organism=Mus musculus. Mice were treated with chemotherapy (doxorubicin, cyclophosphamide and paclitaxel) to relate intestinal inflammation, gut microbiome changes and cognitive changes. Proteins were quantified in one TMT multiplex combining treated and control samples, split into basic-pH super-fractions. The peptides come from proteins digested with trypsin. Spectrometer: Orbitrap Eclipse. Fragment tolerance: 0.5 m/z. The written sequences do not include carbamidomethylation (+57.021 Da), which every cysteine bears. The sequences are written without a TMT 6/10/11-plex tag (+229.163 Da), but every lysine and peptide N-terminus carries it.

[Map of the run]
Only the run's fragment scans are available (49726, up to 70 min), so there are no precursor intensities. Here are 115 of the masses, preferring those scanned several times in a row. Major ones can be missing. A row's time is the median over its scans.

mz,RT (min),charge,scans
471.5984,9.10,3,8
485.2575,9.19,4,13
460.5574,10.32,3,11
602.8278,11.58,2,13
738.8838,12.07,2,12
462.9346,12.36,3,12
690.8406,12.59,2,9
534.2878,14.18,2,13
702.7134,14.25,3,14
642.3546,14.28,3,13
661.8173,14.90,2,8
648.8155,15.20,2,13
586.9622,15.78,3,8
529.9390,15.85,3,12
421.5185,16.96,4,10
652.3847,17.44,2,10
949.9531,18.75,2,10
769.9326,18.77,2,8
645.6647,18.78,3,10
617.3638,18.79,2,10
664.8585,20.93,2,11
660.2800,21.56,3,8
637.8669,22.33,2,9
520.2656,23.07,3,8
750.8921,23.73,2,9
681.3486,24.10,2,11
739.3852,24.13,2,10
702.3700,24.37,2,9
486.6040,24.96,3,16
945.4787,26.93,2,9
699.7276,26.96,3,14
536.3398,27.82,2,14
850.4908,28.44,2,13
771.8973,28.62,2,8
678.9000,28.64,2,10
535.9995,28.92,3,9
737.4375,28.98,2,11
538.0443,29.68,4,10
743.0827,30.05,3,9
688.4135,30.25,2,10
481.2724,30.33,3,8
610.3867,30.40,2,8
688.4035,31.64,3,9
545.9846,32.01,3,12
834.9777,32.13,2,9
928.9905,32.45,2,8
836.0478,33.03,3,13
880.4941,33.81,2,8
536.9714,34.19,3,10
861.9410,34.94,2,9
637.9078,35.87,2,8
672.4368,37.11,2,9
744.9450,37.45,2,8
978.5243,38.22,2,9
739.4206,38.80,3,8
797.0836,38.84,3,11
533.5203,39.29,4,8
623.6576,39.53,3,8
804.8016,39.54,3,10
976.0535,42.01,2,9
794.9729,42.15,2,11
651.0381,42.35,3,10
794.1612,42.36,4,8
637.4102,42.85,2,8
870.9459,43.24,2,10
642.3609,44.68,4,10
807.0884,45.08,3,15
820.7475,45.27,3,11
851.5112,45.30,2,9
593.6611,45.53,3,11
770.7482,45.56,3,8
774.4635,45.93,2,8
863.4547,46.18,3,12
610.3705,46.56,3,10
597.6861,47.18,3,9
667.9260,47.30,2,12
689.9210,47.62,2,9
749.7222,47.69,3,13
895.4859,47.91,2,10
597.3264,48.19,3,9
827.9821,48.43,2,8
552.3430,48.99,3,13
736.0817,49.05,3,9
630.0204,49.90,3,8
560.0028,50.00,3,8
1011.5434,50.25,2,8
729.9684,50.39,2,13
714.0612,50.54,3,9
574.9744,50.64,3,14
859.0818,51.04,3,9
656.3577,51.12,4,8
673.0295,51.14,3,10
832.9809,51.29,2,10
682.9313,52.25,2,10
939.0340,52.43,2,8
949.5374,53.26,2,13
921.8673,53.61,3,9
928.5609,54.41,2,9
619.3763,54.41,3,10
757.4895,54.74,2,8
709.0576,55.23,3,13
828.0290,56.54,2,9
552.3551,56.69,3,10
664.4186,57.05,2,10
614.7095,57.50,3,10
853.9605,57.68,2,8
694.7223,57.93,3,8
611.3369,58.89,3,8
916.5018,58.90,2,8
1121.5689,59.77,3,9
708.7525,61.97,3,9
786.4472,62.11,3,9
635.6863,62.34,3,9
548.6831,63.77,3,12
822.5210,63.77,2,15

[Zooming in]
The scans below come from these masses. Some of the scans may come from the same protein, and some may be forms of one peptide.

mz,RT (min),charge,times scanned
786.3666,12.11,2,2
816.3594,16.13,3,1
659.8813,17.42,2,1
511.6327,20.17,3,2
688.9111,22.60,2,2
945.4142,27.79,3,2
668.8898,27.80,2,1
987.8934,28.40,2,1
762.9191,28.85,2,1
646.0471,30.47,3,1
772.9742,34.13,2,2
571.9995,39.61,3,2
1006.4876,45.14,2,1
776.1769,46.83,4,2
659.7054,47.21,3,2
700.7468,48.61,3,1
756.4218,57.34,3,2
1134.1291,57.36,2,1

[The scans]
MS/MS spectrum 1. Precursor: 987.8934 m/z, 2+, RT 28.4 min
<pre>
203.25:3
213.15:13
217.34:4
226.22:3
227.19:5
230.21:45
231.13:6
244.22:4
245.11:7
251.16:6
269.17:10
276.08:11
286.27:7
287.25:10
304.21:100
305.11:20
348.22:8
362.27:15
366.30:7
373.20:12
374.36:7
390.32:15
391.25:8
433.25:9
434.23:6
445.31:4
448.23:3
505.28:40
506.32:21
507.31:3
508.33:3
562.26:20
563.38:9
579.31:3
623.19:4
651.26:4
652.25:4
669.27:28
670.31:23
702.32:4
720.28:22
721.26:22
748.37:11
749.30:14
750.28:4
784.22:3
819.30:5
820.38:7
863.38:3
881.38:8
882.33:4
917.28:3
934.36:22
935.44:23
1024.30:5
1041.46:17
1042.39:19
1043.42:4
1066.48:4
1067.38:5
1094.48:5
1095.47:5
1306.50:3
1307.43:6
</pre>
Match: CDGWADCPDYSDER (confidence 99%)
Ion assignments: {"y(2)": 304.21, "y(5)": 669.27, "y(7)": 881.38, "y(8)": 1041.46, "b(1)": 390.32, "b(2)": 505.28, "b(3)": 562.26, "b(4)": 748.37, "b(5)": 819.30, "b(6)": 934.36, "b(7)": 1094.48, "b(9)": 1306.50, "y(2)-H2O": 286.27, "y(2)-NH3": 287.25, "y(5)-H2O": 651.26, "y(5)-NH3": 652.25, "y(7)-H2O": 863.38, "a(1)": 362.27, "a(4)": 720.28, "a(7)": 1066.48, "b(3) 13C": 563.38, "y(7) 13C": 882.33}

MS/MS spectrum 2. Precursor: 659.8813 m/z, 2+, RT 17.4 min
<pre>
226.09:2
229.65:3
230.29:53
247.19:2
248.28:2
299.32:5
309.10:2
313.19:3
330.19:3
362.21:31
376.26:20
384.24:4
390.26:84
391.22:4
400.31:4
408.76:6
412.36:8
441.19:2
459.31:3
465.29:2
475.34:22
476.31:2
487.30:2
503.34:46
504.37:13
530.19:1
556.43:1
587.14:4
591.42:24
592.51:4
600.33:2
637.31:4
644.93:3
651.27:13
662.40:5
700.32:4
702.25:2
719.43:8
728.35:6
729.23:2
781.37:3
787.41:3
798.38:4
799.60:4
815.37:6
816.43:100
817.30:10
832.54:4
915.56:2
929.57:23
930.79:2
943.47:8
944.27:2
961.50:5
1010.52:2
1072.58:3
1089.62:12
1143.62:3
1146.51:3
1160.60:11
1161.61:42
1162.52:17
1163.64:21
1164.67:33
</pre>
Match: CLPQSQK (confidence 99%)
Ion assignments: {"y(1)": 376.26, "y(2)": 504.37, "y(3)": 591.42, "y(4)": 719.43, "y(5)": 816.43, "y(5)^2": 408.76, "y(6)": 929.57, "y(6)^2": 465.29, "b(1)": 390.26, "b(2)": 503.34, "b(3)": 600.33, "b(4)": 728.35, "b(5)": 815.37, "b(6)": 943.47, "y(2)-NH3": 487.30, "a(1)": 362.21, "a(2)": 475.34, "a(5)": 787.41, "a(6)": 915.56, "b(1) 13C": 391.22, "y(3) 13C": 592.51, "b(4) 13C": 729.23, "y(5) 13C": 817.30}

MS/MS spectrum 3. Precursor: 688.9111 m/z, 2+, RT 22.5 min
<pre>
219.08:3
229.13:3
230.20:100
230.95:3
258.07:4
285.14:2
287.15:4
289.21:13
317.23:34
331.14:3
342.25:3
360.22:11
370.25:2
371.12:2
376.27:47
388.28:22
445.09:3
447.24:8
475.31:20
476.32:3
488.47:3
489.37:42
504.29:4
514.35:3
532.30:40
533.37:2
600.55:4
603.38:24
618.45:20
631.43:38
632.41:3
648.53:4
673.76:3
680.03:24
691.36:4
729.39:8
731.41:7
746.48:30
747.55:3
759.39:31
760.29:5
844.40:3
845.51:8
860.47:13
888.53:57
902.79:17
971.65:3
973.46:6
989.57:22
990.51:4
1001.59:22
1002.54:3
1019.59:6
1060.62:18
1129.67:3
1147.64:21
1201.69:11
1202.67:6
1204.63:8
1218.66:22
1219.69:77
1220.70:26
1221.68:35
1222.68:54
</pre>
Match: SASGVQELK (confidence 99%)
Ion assignments: {"y(1)": 376.27, "y(2)": 489.37, "y(3)": 618.45, "y(4)": 746.48, "y(5)": 845.51, "y(7)": 989.57, "y(8)": 1060.62, "b(1)": 317.23, "b(2)": 388.28, "b(3)": 475.31, "b(4)": 532.30, "b(5)": 631.43, "b(6)": 759.39, "b(7)": 888.53, "b(8)": 1001.59, "y(4)-NH3": 729.39, "y(7)-H2O": 971.65, "b(2)-H2O": 370.25, "b(4)-H2O": 514.35, "a(1)": 289.21, "a(2)": 360.22, "a(3)": 447.24, "a(4)": 504.29, "a(5)": 603.38, "a(6)": 731.41, "a(7)": 860.47, "p-H2O^2": 680.03, "b(3) 13C": 476.32, "b(4) 13C": 533.37, "b(5) 13C": 632.41, "y(4) 13C": 747.55, "b(6) 13C": 760.29, "y(7) 13C": 990.51, "b(8) 13C": 1002.54}

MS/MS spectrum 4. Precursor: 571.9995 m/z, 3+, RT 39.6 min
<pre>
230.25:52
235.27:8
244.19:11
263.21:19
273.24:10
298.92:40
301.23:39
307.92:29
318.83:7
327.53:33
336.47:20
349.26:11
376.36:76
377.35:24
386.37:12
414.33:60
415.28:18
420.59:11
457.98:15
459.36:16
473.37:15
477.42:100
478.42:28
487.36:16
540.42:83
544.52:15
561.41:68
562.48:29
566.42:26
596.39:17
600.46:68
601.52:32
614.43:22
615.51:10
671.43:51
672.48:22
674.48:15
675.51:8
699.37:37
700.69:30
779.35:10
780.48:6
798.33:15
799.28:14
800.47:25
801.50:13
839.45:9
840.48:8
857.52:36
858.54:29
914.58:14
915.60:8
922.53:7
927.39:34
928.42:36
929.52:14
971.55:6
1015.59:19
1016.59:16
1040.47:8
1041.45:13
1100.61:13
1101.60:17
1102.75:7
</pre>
Match: AIWVTGWGHTK (confidence 99%)
Ion assignments: {"y(1)": 376.36, "y(2)": 477.42, "y(3)": 614.43, "y(3)^2": 307.92, "y(4)": 671.43, "y(4)^2": 336.47, "y(6)": 914.58, "y(6)^2": 457.98, "y(7)": 1015.59, "b(1)": 301.23, "b(2)": 414.33, "b(3)": 600.46, "b(4)": 699.37, "b(5)": 800.47, "b(8)": 1100.61, "y(2)-H2O": 459.36, "y(3)-H2O": 596.39, "a(1)": 273.24, "a(2)": 386.37, "y(5) or b(6)": 857.52, "y(1) 13C": 377.35, "b(2) 13C": 415.28, "y(2) 13C": 478.42, "b(3) 13C": 601.52, "y(3) 13C": 615.51, "y(4) 13C": 672.48, "b(5) 13C": 801.50, "y(6) 13C": 915.60}

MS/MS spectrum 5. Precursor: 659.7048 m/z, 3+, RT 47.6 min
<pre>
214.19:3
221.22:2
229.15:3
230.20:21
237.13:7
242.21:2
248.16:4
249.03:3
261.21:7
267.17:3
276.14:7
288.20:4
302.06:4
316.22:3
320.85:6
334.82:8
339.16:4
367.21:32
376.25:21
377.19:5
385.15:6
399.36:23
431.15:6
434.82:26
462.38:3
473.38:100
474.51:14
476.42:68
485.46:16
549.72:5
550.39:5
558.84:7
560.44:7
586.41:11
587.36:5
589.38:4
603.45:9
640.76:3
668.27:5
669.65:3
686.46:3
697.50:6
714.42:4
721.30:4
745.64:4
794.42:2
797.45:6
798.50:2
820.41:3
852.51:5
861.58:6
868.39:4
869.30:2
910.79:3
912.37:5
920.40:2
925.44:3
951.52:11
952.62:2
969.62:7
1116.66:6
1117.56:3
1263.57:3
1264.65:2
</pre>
Match: HPGFEATFFQLPK (confidence 99%)
Ion assignments: {"y(1)": 376.25, "y(2)": 473.38, "y(3)": 586.41, "y(4)": 714.42, "y(5)": 861.58, "b(1)": 367.21, "b(3)^2": 261.21, "b(4)^2": 334.82, "b(5)": 797.45, "b(5)^2": 399.36, "b(6)": 868.39, "b(6)^2": 434.82, "b(7)": 969.62, "b(7)^2": 485.46, "b(8)": 1116.66, "b(8)^2": 558.84, "b(9)": 1263.57, "y(4)-NH3": 697.50, "b(7)-H2O": 951.52, "b(7)-H2O^2": 476.42, "y(1) 13C": 377.19, "y(2) 13C": 474.51, "y(3) 13C": 587.36, "b(5) 13C": 798.50, "b(6) 13C": 869.30, "b(7)-H2O 13C": 952.62, "b(8) 13C": 1117.56, "b(9) 13C": 1264.65}

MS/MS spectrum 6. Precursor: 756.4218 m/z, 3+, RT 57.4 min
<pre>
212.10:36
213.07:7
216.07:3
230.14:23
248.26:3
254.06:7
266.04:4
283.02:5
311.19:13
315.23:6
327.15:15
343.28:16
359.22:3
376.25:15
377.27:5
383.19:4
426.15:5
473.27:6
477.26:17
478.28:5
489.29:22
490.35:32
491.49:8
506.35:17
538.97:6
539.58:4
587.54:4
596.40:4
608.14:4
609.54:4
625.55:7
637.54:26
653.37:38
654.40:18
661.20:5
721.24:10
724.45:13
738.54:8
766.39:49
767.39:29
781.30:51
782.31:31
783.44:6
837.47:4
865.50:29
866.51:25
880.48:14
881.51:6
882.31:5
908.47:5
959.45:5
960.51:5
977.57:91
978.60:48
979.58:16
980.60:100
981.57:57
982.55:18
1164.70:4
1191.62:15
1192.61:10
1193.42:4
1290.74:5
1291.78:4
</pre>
Match: LFYLVDPNVPVGSCTK (confidence 99%)
Ion assignments: {"y(1)": 376.25, "y(2)": 477.26, "y(4)": 724.45, "y(5)": 781.30, "y(6)": 880.48, "y(7)": 977.57, "y(7)^2": 489.29, "y(8)^2": 538.97, "b(1)": 343.28, "b(2)": 490.35, "b(3)": 653.37, "b(3)^2": 327.15, "b(4)": 766.39, "b(5)": 865.50, "b(6)": 980.60, "b(8)": 1191.62, "b(9)": 1290.74, "y(1)-NH3": 359.22, "y(7)-H2O": 959.45, "y(7)-NH3": 960.51, "a(1)": 315.23, "a(4)": 738.54, "y(1) 13C": 377.27, "y(2) 13C": 478.28, "b(2) 13C": 491.49, "b(3) 13C": 654.40, "b(4) 13C": 767.39, "y(5) 13C": 782.31, "y(6) 13C": 881.51, "y(7) 13C": 978.60, "b(6) 13C": 981.57, "b(8) 13C": 1192.61, "b(9) 13C": 1291.78}

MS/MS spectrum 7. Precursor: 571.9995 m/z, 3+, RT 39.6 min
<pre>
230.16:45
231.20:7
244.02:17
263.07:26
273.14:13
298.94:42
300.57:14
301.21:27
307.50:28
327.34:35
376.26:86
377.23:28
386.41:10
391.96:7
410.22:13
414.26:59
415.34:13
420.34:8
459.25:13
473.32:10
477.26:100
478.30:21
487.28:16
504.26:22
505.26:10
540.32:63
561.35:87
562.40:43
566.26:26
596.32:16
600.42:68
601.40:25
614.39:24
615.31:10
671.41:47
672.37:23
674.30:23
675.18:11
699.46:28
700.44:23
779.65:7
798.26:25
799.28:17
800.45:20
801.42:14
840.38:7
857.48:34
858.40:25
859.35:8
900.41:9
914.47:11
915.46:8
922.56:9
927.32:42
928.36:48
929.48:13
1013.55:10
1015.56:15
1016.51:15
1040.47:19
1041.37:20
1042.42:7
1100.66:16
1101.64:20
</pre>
The same precursor as scan 4 and at about the same time. Recurring here: that scan's b(5), b(8), y(1), y(2), y(3), y(4), y(6) and y(7).
Match: AIWVTGWGHTK (confidence 99%)
Ion assignments: {"y(1)": 376.26, "y(2)": 477.26, "y(3)": 614.39, "y(4)": 671.41, "y(6)": 914.47, "y(7)": 1015.56, "b(1)": 301.21, "b(2)": 414.26, "b(3)": 600.42, "b(4)": 699.46, "b(5)": 800.45, "b(8)": 1100.66, "y(5)-NH3": 840.38, "b(5)-H2O^2": 391.96, "a(1)": 273.14, "b(6)-H2O^2 or y(5)-H2O^2": 420.34, "y(5) or b(6)": 857.48, "p-H2O^3": 566.26, "y(1) 13C": 377.23, "b(2) 13C": 415.34, "y(2) 13C": 478.30, "b(3) 13C": 601.40, "y(3) 13C": 615.31, "y(4) 13C": 672.37, "y(6) 13C": 915.46}

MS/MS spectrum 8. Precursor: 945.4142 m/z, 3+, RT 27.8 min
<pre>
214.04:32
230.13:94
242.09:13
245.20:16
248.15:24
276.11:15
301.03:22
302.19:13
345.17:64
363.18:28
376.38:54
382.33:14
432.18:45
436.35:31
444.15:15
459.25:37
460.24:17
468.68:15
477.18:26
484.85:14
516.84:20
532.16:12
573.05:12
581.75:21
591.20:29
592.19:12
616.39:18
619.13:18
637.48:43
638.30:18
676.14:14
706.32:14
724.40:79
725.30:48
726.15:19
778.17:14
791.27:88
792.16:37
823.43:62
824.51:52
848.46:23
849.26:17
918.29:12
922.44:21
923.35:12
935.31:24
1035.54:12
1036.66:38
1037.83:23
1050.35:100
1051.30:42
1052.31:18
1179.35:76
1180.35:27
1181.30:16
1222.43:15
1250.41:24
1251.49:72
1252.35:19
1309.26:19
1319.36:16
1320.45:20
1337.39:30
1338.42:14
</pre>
Match: DNCGDGSDEASCDSVNVVSCTK (confidence 99%)
Ion assignments: {"y(1)": 376.38, "y(2)": 477.18, "y(3)": 637.48, "y(4)": 724.40, "y(5)": 823.43, "y(6)": 922.44, "y(7)": 1036.66, "b(1)": 345.17, "b(2)": 459.25, "b(3)": 619.13, "b(4)": 676.14, "b(5)": 791.27, "b(6)": 848.46, "b(7)": 935.31, "b(8)": 1050.35, "b(10)": 1250.41, "b(11)": 1337.39, "y(4)-H2O": 706.32, "b(7)-NH3": 918.29, "a(3)": 591.20, "b(9) or b(20)^2": 1179.35, "y(9) or a(10)": 1222.43, "y(3) 13C": 638.30, "y(4) 13C": 725.30, "b(5) 13C": 792.16, "y(6) 13C": 923.35, "y(7) 13C": 1037.83, "b(8) 13C": 1051.30, "b(11) 13C": 1338.42}

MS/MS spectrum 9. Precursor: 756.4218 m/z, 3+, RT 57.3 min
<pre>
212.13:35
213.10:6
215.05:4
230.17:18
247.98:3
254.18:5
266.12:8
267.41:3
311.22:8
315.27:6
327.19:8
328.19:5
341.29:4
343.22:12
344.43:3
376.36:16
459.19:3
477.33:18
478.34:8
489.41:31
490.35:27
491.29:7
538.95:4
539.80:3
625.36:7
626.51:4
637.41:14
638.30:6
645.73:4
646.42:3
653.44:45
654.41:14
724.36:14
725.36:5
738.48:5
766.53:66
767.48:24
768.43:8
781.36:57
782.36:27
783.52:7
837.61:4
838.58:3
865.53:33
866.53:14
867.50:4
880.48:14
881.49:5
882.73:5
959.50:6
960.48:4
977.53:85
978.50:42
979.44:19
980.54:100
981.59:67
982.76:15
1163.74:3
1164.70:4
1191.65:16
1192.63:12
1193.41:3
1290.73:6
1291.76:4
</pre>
The same precursor as scan 6 and at about the same time. Shared peaks include scan 6's y(1), y(2), y(4), y(5), y(6), y(7), y(7)^2 and y(8)^2.
Match: LFYLVDPNVPVGSCTK (confidence 99%)
Ion assignments: {"y(1)": 376.36, "y(2)": 477.33, "y(3)": 637.41, "y(4)": 724.36, "y(5)": 781.36, "y(6)": 880.48, "y(7)": 977.53, "y(7)^2": 489.41, "y(8)^2": 538.95, "b(1)": 343.22, "b(3)": 653.44, "b(3)^2": 327.19, "b(4)": 766.53, "b(5)": 865.53, "b(6)": 980.54, "b(8)": 1191.65, "b(9)": 1290.73, "y(7)-H2O": 959.50, "a(1)": 315.27, "a(3)": 625.36, "a(4)": 738.48, "y(2) 13C": 478.34, "y(3) 13C": 638.30, "b(3) 13C": 654.41, "y(4) 13C": 725.36, "b(4) 13C": 767.48, "y(5) 13C": 782.36, "b(5) 13C": 866.53, "y(6) 13C": 881.49, "y(7) 13C": 978.50, "b(6) 13C": 981.59, "b(8) 13C": 1192.63, "b(9) 13C": 1291.76}

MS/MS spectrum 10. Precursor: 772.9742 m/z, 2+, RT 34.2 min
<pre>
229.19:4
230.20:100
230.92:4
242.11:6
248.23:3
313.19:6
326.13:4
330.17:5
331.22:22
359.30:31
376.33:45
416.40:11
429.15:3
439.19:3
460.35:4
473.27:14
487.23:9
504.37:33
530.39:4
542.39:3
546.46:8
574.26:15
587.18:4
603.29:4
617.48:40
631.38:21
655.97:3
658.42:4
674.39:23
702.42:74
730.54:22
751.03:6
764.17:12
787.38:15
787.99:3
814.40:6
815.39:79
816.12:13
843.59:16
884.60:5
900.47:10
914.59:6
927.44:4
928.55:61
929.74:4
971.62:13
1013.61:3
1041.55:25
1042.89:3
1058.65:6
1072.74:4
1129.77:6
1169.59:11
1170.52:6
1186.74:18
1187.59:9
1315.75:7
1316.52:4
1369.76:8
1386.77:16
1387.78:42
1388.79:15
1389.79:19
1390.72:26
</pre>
Match: EGGTGALILQK (confidence 99%)
Ion assignments: {"y(1)": 376.33, "y(2)": 504.37, "y(3)": 617.48, "y(4)": 730.54, "y(5)": 843.59, "y(6)": 914.59, "y(7)": 971.62, "y(8)": 1072.74, "y(9)": 1129.77, "y(10)": 1186.74, "b(1)": 359.30, "b(2)": 416.40, "b(3)": 473.27, "b(4)": 574.26, "b(5)": 631.38, "b(6)": 702.42, "b(7)": 815.39, "b(8)": 928.55, "b(9)": 1041.55, "b(10)": 1169.59, "y(2)-NH3": 487.23, "a(1)": 331.22, "a(4)": 546.46, "a(5)": 603.29, "a(6)": 674.39, "a(9)": 1013.61, "p-H2O^2": 764.17, "b(8) 13C": 929.74, "b(10) 13C": 1170.52, "y(10) 13C": 1187.59}

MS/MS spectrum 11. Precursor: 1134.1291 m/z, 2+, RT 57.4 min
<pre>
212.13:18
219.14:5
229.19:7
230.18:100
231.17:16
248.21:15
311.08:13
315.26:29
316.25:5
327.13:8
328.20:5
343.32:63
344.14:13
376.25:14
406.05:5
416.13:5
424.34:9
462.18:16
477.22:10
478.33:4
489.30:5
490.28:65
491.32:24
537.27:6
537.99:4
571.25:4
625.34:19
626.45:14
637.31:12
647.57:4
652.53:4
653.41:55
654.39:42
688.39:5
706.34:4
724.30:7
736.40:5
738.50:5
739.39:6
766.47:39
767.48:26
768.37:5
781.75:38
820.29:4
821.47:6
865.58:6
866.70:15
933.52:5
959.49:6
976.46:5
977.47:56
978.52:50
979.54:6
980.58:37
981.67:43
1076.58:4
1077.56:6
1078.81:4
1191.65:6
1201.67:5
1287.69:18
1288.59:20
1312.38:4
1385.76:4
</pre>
The same neutral mass as scan 6, at another charge and at about the same time. Shared peaks include that scan's b(4), b(5), b(6), b(8), y(1), y(2), y(4) and y(7).
Match: LFYLVDPNVPVGSCTK (confidence 99%)
Ion assignments: {"y(1)": 376.25, "y(2)": 477.22, "y(3)": 637.31, "y(4)": 724.30, "y(7)": 977.47, "y(8)": 1076.58, "y(10)": 1287.69, "b(1)": 343.32, "b(2)": 490.28, "b(3)": 653.41, "b(4)": 766.47, "b(5)": 865.58, "b(6)": 980.58, "b(7)": 1077.56, "b(8)": 1191.65, "y(4)-H2O": 706.34, "y(7)-H2O": 959.49, "y(11)-NH3": 1385.76, "a(1)": 315.26, "a(2)": 462.18, "a(3)": 625.34, "a(4)": 738.50, "y(2) 13C": 478.33, "b(2) 13C": 491.32}

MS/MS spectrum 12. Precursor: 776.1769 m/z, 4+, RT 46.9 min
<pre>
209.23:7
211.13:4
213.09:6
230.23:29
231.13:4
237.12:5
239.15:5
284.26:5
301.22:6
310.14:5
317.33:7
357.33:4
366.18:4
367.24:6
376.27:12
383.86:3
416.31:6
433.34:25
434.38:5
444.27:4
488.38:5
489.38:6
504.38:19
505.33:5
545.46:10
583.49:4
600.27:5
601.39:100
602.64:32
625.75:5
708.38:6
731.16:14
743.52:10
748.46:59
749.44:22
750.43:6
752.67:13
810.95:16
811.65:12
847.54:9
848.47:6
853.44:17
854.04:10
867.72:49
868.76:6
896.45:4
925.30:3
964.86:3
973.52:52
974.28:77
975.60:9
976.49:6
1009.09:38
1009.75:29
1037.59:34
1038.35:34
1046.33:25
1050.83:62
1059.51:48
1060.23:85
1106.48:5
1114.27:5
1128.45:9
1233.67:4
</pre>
Match: SVEYSTVVRPICLPDATHVFPAGK (confidence 99%)
Ion assignments: {"y(1)": 376.27, "y(2)": 433.34, "y(3)": 504.38, "y(4)": 601.39, "y(4)^2": 301.22, "y(5)": 748.46, "y(6)": 847.54, "y(21)^3": 853.44, "b(1)": 317.33, "b(3)": 545.46, "b(4)": 708.38, "b(6)": 896.45, "b(11)^2": 731.16, "b(12)^2": 810.95, "b(13)^2": 867.72, "b(15)^2": 973.52, "b(16)^2": 1009.09, "b(17)^2": 1059.51, "b(18)^2": 1128.45, "b(18)^3": 752.67, "y(4)-H2O": 583.49, "b(9)-NH3": 1233.67, "b(17)-H2O^2": 1050.83, "y(2) 13C": 434.38, "y(3) 13C": 505.33, "y(5) 13C": 749.44, "y(6) 13C": 848.47}

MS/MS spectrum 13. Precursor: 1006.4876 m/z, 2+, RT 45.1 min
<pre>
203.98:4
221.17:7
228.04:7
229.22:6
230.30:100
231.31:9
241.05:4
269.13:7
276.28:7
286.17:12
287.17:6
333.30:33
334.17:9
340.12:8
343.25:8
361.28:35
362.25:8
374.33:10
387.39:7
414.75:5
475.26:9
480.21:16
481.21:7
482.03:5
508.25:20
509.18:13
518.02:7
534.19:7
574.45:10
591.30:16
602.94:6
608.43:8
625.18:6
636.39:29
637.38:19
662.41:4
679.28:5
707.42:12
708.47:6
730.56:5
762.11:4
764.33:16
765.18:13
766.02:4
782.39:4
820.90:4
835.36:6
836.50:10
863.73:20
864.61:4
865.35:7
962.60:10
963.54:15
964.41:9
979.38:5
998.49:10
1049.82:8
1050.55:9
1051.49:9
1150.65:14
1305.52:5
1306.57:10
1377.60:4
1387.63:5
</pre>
Match: MFQAGVVSWGEGCAQR (confidence 99%)
Ion assignments: {"y(3)": 374.33, "y(4)": 534.19, "y(5)": 591.30, "y(8)": 963.54, "y(9)": 1050.55, "y(12)": 1305.52, "b(1)": 361.28, "b(2)": 508.25, "b(3)": 636.39, "b(4)": 707.42, "b(5)": 764.33, "b(6)": 863.73, "b(7)": 962.60, "b(8)": 1049.82, "y(2)-NH3": 286.17, "a(1)": 333.30, "a(2)": 480.21, "a(3)": 608.43, "b(1) 13C": 362.25, "b(4) 13C": 708.47, "b(6) 13C": 864.61, "y(8) 13C": 964.41}

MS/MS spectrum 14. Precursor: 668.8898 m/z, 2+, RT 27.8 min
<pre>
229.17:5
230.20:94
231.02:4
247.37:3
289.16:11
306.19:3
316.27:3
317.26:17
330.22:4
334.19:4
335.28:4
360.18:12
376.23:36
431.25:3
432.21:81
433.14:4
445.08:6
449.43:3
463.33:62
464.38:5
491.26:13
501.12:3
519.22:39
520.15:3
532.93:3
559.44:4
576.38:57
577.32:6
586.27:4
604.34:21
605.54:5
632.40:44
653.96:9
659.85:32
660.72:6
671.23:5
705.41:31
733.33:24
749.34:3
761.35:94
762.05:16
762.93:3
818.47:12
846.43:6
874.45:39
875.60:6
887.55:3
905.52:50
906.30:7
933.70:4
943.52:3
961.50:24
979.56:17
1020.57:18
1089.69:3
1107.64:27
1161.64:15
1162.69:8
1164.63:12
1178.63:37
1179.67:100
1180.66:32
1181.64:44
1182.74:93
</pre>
Match: SDSLEISK (confidence 99%)
Ion assignments: {"y(1)": 376.23, "y(2)": 463.33, "y(3)": 576.38, "y(4)": 705.41, "y(5)": 818.47, "y(6)": 905.52, "y(7)": 1020.57, "b(1)": 317.26, "b(2)": 432.21, "b(3)": 519.22, "b(4)": 632.40, "b(5)": 761.35, "b(6)": 874.45, "b(7)": 961.50, "y(3)-NH3": 559.44, "y(6)-H2O": 887.55, "b(7)-H2O": 943.52, "a(1)": 289.16, "a(3)": 491.26, "a(4)": 604.34, "a(5)": 733.33, "a(6)": 846.43, "p-H2O^2": 659.85, "b(2) 13C": 433.14, "y(2) 13C": 464.38, "b(3) 13C": 520.15, "y(3) 13C": 577.32, "b(6) 13C": 875.60}

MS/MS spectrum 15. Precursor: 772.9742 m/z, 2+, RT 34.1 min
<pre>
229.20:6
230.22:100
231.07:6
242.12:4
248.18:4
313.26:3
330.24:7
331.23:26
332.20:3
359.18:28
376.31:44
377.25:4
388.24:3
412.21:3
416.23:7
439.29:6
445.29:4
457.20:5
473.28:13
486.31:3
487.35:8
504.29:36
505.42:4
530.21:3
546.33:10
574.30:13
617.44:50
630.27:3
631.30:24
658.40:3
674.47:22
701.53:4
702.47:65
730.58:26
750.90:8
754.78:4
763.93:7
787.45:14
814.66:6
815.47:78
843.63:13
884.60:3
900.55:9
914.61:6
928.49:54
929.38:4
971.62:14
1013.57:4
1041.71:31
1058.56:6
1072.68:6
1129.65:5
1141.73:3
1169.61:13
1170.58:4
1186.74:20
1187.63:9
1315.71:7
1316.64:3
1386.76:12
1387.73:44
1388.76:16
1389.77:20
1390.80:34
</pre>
Same precursor as scan 10 and at about the same time. Recurring here: that scan's y(3), y(4), y(5), y(6), y(7), y(8), y(9) and y(10).
Match: EGGTGALILQK (confidence 99%)
Ion assignments: {"y(1)": 376.31, "y(2)": 504.29, "y(3)": 617.44, "y(4)": 730.58, "y(5)": 843.63, "y(6)": 914.61, "y(7)": 971.62, "y(8)": 1072.68, "y(9)": 1129.65, "y(10)": 1186.74, "b(1)": 359.18, "b(2)": 416.23, "b(3)": 473.28, "b(4)": 574.30, "b(5)": 631.30, "b(6)": 702.47, "b(7)": 815.47, "b(8)": 928.49, "b(9)": 1041.71, "b(10)": 1169.61, "y(2)-NH3": 487.35, "a(1)": 331.23, "a(2)": 388.24, "a(3)": 445.29, "a(4)": 546.33, "a(6)": 674.47, "a(7)": 787.45, "a(8)": 900.55, "a(9)": 1013.57, "a(10)": 1141.73, "y(1) 13C": 377.25, "y(2) 13C": 505.42, "b(8) 13C": 929.38, "b(10) 13C": 1170.58, "y(10) 13C": 1187.63}

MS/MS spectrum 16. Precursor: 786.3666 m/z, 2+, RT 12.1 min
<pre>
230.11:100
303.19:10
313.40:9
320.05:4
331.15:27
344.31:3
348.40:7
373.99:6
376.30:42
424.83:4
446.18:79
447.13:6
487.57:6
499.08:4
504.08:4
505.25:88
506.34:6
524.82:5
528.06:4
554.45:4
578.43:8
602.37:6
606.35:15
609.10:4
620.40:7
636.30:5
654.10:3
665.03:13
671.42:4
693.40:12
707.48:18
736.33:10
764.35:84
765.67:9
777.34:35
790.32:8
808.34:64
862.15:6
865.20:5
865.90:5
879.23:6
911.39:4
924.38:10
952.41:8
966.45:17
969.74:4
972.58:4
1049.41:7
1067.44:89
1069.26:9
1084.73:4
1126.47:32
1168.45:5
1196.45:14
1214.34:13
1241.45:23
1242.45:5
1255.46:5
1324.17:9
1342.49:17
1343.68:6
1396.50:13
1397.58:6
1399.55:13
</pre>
Match: TDCSDGSDEK (confidence 99%)
Ion assignments: {"y(1)": 376.30, "y(2)": 505.25, "y(3)": 620.40, "y(4)": 707.48, "y(5)": 764.35, "y(7)": 966.45, "y(8)": 1126.47, "y(9)": 1241.45, "b(1)": 331.15, "b(2)": 446.18, "b(3)": 606.35, "b(4)": 693.40, "b(5)": 808.34, "b(6)": 865.20, "b(7)": 952.41, "b(8)": 1067.44, "b(9)": 1196.45, "y(3)-H2O": 602.37, "b(5)-H2O": 790.32, "b(8)-H2O": 1049.41, "a(1)": 303.19, "a(7)": 924.38, "a(9)": 1168.45, "p-H2O^2": 777.34, "b(2) 13C": 447.13, "y(2) 13C": 506.34, "y(9) 13C": 1242.45}

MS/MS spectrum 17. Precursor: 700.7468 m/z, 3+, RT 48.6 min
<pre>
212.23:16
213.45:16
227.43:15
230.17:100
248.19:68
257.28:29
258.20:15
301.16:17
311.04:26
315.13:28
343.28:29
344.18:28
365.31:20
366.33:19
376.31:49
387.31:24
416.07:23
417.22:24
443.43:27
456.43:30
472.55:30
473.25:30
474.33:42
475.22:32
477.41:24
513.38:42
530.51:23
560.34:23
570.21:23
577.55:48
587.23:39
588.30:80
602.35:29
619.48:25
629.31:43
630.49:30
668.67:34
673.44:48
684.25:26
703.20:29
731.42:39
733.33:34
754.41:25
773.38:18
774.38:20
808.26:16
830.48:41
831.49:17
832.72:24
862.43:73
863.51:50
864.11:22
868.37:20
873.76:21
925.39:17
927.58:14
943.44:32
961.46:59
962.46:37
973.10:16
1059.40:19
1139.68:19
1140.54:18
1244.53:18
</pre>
Match: LLYNEVPVLGPYHK (confidence 99%)
Ion assignments: {"y(1)": 376.31, "y(2)": 513.38, "y(2)^2": 257.28, "y(4)": 773.38, "y(4)^2": 387.31, "y(5)": 830.48, "y(6)": 943.44, "y(8)": 1139.68, "y(10)^2": 684.25, "b(1)": 343.28, "b(2)": 456.43, "b(3)": 619.48, "b(4)": 733.33, "b(5)": 862.43, "b(6)": 961.46, "a(1)": 315.13, "y(8)^2 or b(8)-H2O^2": 570.21, "y(5) 13C": 831.49, "b(5) 13C": 863.51, "b(6) 13C": 962.46}

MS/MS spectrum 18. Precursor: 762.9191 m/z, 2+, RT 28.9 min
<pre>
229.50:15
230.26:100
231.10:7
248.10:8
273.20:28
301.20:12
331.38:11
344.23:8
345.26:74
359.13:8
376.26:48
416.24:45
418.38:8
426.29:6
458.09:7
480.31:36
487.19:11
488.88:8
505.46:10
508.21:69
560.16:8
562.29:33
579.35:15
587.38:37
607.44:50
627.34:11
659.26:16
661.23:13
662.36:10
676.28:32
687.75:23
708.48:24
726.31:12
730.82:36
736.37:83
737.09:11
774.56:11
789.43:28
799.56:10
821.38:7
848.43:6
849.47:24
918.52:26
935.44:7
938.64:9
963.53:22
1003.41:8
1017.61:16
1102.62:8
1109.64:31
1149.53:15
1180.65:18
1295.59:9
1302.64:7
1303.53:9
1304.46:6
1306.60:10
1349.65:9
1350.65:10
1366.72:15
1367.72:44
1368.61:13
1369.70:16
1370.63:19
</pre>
Match: DYVEINGEK (confidence 99%)
Ion assignments: {"y(1)": 376.26, "y(2)": 505.46, "y(3)": 562.29, "y(4)": 676.28, "y(5)": 789.43, "y(6)": 918.52, "y(7)": 1017.61, "y(8)": 1180.65, "b(1)": 345.26, "b(2)": 508.21, "b(3)": 607.44, "b(4)": 736.37, "b(5)": 849.47, "b(6)": 963.53, "b(8)": 1149.53, "y(1)-NH3": 359.13, "b(7)-NH3": 1003.41, "a(2)": 480.31, "a(3)": 579.35, "a(5)": 821.38, "a(6)": 935.44}

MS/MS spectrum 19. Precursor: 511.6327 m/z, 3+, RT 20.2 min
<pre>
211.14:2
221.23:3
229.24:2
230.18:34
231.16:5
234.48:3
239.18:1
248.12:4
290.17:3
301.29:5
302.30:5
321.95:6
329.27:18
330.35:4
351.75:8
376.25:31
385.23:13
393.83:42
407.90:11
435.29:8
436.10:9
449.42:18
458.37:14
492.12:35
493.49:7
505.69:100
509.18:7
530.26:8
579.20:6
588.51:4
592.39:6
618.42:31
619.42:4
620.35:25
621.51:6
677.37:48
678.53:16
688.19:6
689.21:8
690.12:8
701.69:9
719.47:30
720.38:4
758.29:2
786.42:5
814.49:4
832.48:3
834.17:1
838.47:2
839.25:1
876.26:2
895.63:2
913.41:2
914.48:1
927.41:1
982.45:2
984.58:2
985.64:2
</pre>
Match: VYQGHTLEK (confidence 99%)
Ion assignments: {"y(1)": 376.25, "y(3)": 618.42, "y(4)": 719.47, "b(1)": 329.27, "b(3)": 620.35, "b(4)": 677.37, "b(5)": 814.49, "b(5)^2": 407.90, "b(6)^2": 458.37, "y(5)-H2O": 838.47, "b(6)-H2O^2": 449.42, "a(1)": 301.29, "a(3)": 592.39, "p-H2O^3": 505.69, "y(3) 13C": 619.42, "b(3) 13C": 621.51, "b(4) 13C": 678.53, "y(4) 13C": 720.38}

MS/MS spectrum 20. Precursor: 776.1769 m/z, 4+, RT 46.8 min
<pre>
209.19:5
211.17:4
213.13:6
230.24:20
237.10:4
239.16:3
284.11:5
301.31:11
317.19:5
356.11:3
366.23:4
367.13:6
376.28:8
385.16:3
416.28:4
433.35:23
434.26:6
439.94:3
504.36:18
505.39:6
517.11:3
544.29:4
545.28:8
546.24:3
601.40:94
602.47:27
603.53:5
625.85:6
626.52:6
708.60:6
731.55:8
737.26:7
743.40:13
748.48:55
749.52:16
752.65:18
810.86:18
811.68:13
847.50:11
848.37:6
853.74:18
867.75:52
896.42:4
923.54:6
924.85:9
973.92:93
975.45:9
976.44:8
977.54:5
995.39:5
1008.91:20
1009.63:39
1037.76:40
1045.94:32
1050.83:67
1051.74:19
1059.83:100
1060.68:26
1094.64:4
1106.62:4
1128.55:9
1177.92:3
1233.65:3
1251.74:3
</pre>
Same precursor as scan 12 and at about the same time. Shared peaks include scan 12's b(18)^3, y(1), y(2), y(3), y(4), y(4)^2, y(5) and y(6).
Match: SVEYSTVVRPICLPDATHVFPAGK (confidence 99%)
Ion assignments: {"y(1)": 376.28, "y(2)": 433.35, "y(3)": 504.36, "y(4)": 601.40, "y(4)^2": 301.31, "y(5)": 748.48, "y(6)": 847.50, "b(1)": 317.19, "b(3)": 545.28, "b(6)": 896.42, "b(8)": 1094.64, "b(9)^2": 625.85, "b(12)^2": 810.86, "b(13)^2": 867.75, "b(15)^2": 973.92, "b(16)^2": 1008.91, "b(17)^2": 1059.83, "b(18)^2": 1128.55, "b(18)^3": 752.65, "b(9)-NH3": 1233.65, "b(17)-H2O^2": 1050.83, "y(2) 13C": 434.26, "y(3) 13C": 505.39, "b(3) 13C": 546.24, "y(4) 13C": 602.47, "y(5) 13C": 749.52, "y(6) 13C": 848.37}

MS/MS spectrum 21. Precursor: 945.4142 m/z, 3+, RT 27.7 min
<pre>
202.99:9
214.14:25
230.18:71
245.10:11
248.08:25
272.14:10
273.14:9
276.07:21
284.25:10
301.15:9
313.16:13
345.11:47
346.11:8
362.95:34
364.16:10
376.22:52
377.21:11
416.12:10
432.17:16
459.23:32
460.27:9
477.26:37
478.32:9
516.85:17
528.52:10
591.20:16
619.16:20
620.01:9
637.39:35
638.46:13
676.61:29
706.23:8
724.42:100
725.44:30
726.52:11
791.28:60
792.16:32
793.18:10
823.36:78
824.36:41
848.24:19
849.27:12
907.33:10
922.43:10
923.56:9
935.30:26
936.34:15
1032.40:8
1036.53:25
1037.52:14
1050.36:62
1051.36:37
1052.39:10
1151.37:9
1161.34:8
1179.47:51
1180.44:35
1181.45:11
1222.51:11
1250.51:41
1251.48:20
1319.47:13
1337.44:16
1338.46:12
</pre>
Same precursor as scan 8 and at about the same time. Recurring here: that scan's b(11), y(1), y(2), y(3), y(4), y(5), y(6) and y(7).
Match: DNCGDGSDEASCDSVNVVSCTK (confidence 99%)
Ion assignments: {"y(1)": 376.22, "y(2)": 477.26, "y(3)": 637.39, "y(4)": 724.42, "y(4)^2": 362.95, "y(5)": 823.36, "y(6)": 922.43, "y(7)": 1036.53, "b(1)": 345.11, "b(2)": 459.23, "b(3)": 619.16, "b(5)": 791.28, "b(6)": 848.24, "b(7)": 935.30, "b(8)": 1050.36, "b(10)": 1250.51, "b(11)": 1337.44, "y(4)-H2O": 706.23, "b(8)-H2O": 1032.40, "b(9)-H2O": 1161.34, "b(11)-H2O": 1319.47, "a(3)": 591.20, "a(7)": 907.33, "a(9)": 1151.37, "b(20)^2 or b(9)": 1179.47, "y(9) or a(10)": 1222.51, "y(1) 13C": 377.21, "y(2) 13C": 478.32, "b(3) 13C": 620.01, "y(3) 13C": 638.46, "y(4) 13C": 725.44, "b(5) 13C": 792.16, "y(5) 13C": 824.36, "b(6) 13C": 849.27, "b(7) 13C": 936.34, "y(7) 13C": 1037.52, "b(8) 13C": 1051.36, "b(10) 13C": 1251.48, "b(11) 13C": 1338.46}

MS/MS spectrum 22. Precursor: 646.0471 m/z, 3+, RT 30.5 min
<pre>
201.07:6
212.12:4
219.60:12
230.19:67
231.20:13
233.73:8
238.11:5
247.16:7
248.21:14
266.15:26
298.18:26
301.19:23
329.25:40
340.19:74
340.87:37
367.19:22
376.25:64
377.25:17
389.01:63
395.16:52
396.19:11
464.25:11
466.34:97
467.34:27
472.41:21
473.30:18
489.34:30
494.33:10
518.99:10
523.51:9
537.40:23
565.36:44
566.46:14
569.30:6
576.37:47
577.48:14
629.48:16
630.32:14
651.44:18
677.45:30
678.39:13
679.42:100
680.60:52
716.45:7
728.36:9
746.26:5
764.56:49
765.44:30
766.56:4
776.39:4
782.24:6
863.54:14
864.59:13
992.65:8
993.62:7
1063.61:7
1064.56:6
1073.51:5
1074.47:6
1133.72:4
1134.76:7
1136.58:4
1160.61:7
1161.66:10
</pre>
Match: VHVNPPAEVSTSLK (confidence 99%)
Ion assignments: {"y(1)": 376.25, "y(2)": 489.34, "y(3)": 576.37, "y(4)": 677.45, "y(5)": 764.56, "y(6)": 863.54, "y(7)": 992.65, "y(8)": 1063.61, "y(9)": 1160.61, "y(10)^2": 629.48, "b(1)": 329.25, "b(2)": 466.34, "b(2)^2": 233.73, "b(3)": 565.36, "b(4)": 679.42, "b(4)^2": 340.19, "b(5)": 776.39, "b(5)^2": 389.01, "b(8)": 1073.51, "y(8)-H2O^2": 523.51, "a(1)": 301.19, "a(4)": 651.44, "b(7)-NH3^2 or b(7)-H2O^2": 464.25, "a(3) or b(8)^2": 537.40, "y(1) 13C": 377.25, "b(2) 13C": 467.34, "b(3) 13C": 566.46, "y(3) 13C": 577.48, "y(4) 13C": 678.39, "b(4) 13C": 680.60, "y(5) 13C": 765.44, "y(8) 13C": 1064.56}

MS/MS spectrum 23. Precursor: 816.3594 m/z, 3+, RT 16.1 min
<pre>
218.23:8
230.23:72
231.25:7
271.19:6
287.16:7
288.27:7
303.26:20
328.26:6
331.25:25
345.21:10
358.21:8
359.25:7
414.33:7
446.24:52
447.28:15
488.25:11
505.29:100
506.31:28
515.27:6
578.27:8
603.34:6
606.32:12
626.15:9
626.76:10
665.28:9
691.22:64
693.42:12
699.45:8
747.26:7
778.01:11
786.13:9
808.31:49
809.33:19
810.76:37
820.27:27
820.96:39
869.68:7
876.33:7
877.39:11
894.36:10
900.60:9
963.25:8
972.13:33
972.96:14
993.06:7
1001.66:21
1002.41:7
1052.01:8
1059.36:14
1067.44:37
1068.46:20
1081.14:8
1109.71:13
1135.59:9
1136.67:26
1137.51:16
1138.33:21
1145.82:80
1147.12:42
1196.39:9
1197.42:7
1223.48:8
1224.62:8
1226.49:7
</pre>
Relative to scan 16, this peptide measures about 875.34 Da heavier. Recurring here: that scan's b(1), b(2), b(3), b(4), b(5), b(8) and b(9).
Match: TDCSDGSDEKNCDCGLR (confidence 99%)
Ion assignments: {"y(2)": 288.27, "y(3)": 345.21, "y(4)": 505.29, "y(7)": 894.36, "y(8)^2": 626.76, "y(9)^2": 691.22, "y(12)^2": 820.27, "y(15)^2": 1001.66, "y(16)^2": 1059.36, "b(1)": 331.25, "b(2)": 446.24, "b(3)": 606.32, "b(4)": 693.42, "b(5)": 808.31, "b(8)": 1067.44, "b(9)": 1196.39, "b(13)^2": 972.13, "b(14)^2": 1052.01, "y(2)-NH3": 271.19, "y(3)-NH3": 328.26, "y(4)-NH3": 488.25, "y(5)-NH3": 603.34, "y(7)-H2O": 876.33, "y(7)-NH3": 877.39, "a(1)": 303.26, "a(3)": 578.27, "p-H2O^3": 810.76, "b(2) 13C": 447.28, "y(4) 13C": 506.31, "b(5) 13C": 809.33, "b(8) 13C": 1068.46, "b(9) 13C": 1197.42}

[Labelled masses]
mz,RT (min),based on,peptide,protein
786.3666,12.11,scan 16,TDCSDGSDEK,St14
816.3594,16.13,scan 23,TDCSDGSDEKNCDCGLR,St14
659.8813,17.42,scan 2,CLPQSQK,St14
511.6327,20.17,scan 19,VYQGHTLEK,Mgat4a
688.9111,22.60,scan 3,SASGVQELK,St14
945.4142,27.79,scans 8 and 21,DNCGDGSDEASCDSVNVVSCTK,St14
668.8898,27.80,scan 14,SDSLEISK,Mgat4a
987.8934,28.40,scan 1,CDGWADCPDYSDER,St14
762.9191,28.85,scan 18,DYVEINGEK,St14
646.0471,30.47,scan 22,VHVNPPAEVSTSLK,Mgat4a
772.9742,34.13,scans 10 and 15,EGGTGALILQK,St14
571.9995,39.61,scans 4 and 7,AIWVTGWGHTK,St14
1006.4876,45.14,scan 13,MFQAGVVSWGEGCAQR,St14
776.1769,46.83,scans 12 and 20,SVEYSTVVRPICLPDATHVFPAGK,St14
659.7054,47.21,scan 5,HPGFEATFFQLPK,St14
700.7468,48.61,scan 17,LLYNEVPVLGPYHK,St14
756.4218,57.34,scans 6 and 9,LFYLVDPNVPVGSCTK,St14
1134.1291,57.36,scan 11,LFYLVDPNVPVGSCTK,St14

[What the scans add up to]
- Scans 1, 2, 3, 4, 5, 6, 7, 8, 9, 10, 11, 12, 13, 15, 16, 17, 18, 20, 21 and 23: 14 peptides of Suppressor of tumorigenicity 14 protein homolog (St14, P56677). These scans cover residues 126-139, 324-336, 384-408, 471-484, 537-543, 548-569, 591-607, 685-693, 720-765 and 818-833 of its 855 residues.
- Scans 14, 19 and 22: 3 peptides of Alpha-1,3-mannosyl-glycoprotein 4-beta-N-acetylglucosaminyltransferase A (Mgat4a, Q812G0). These scans cover residues 388-410 and 468-475 of its 535 residues.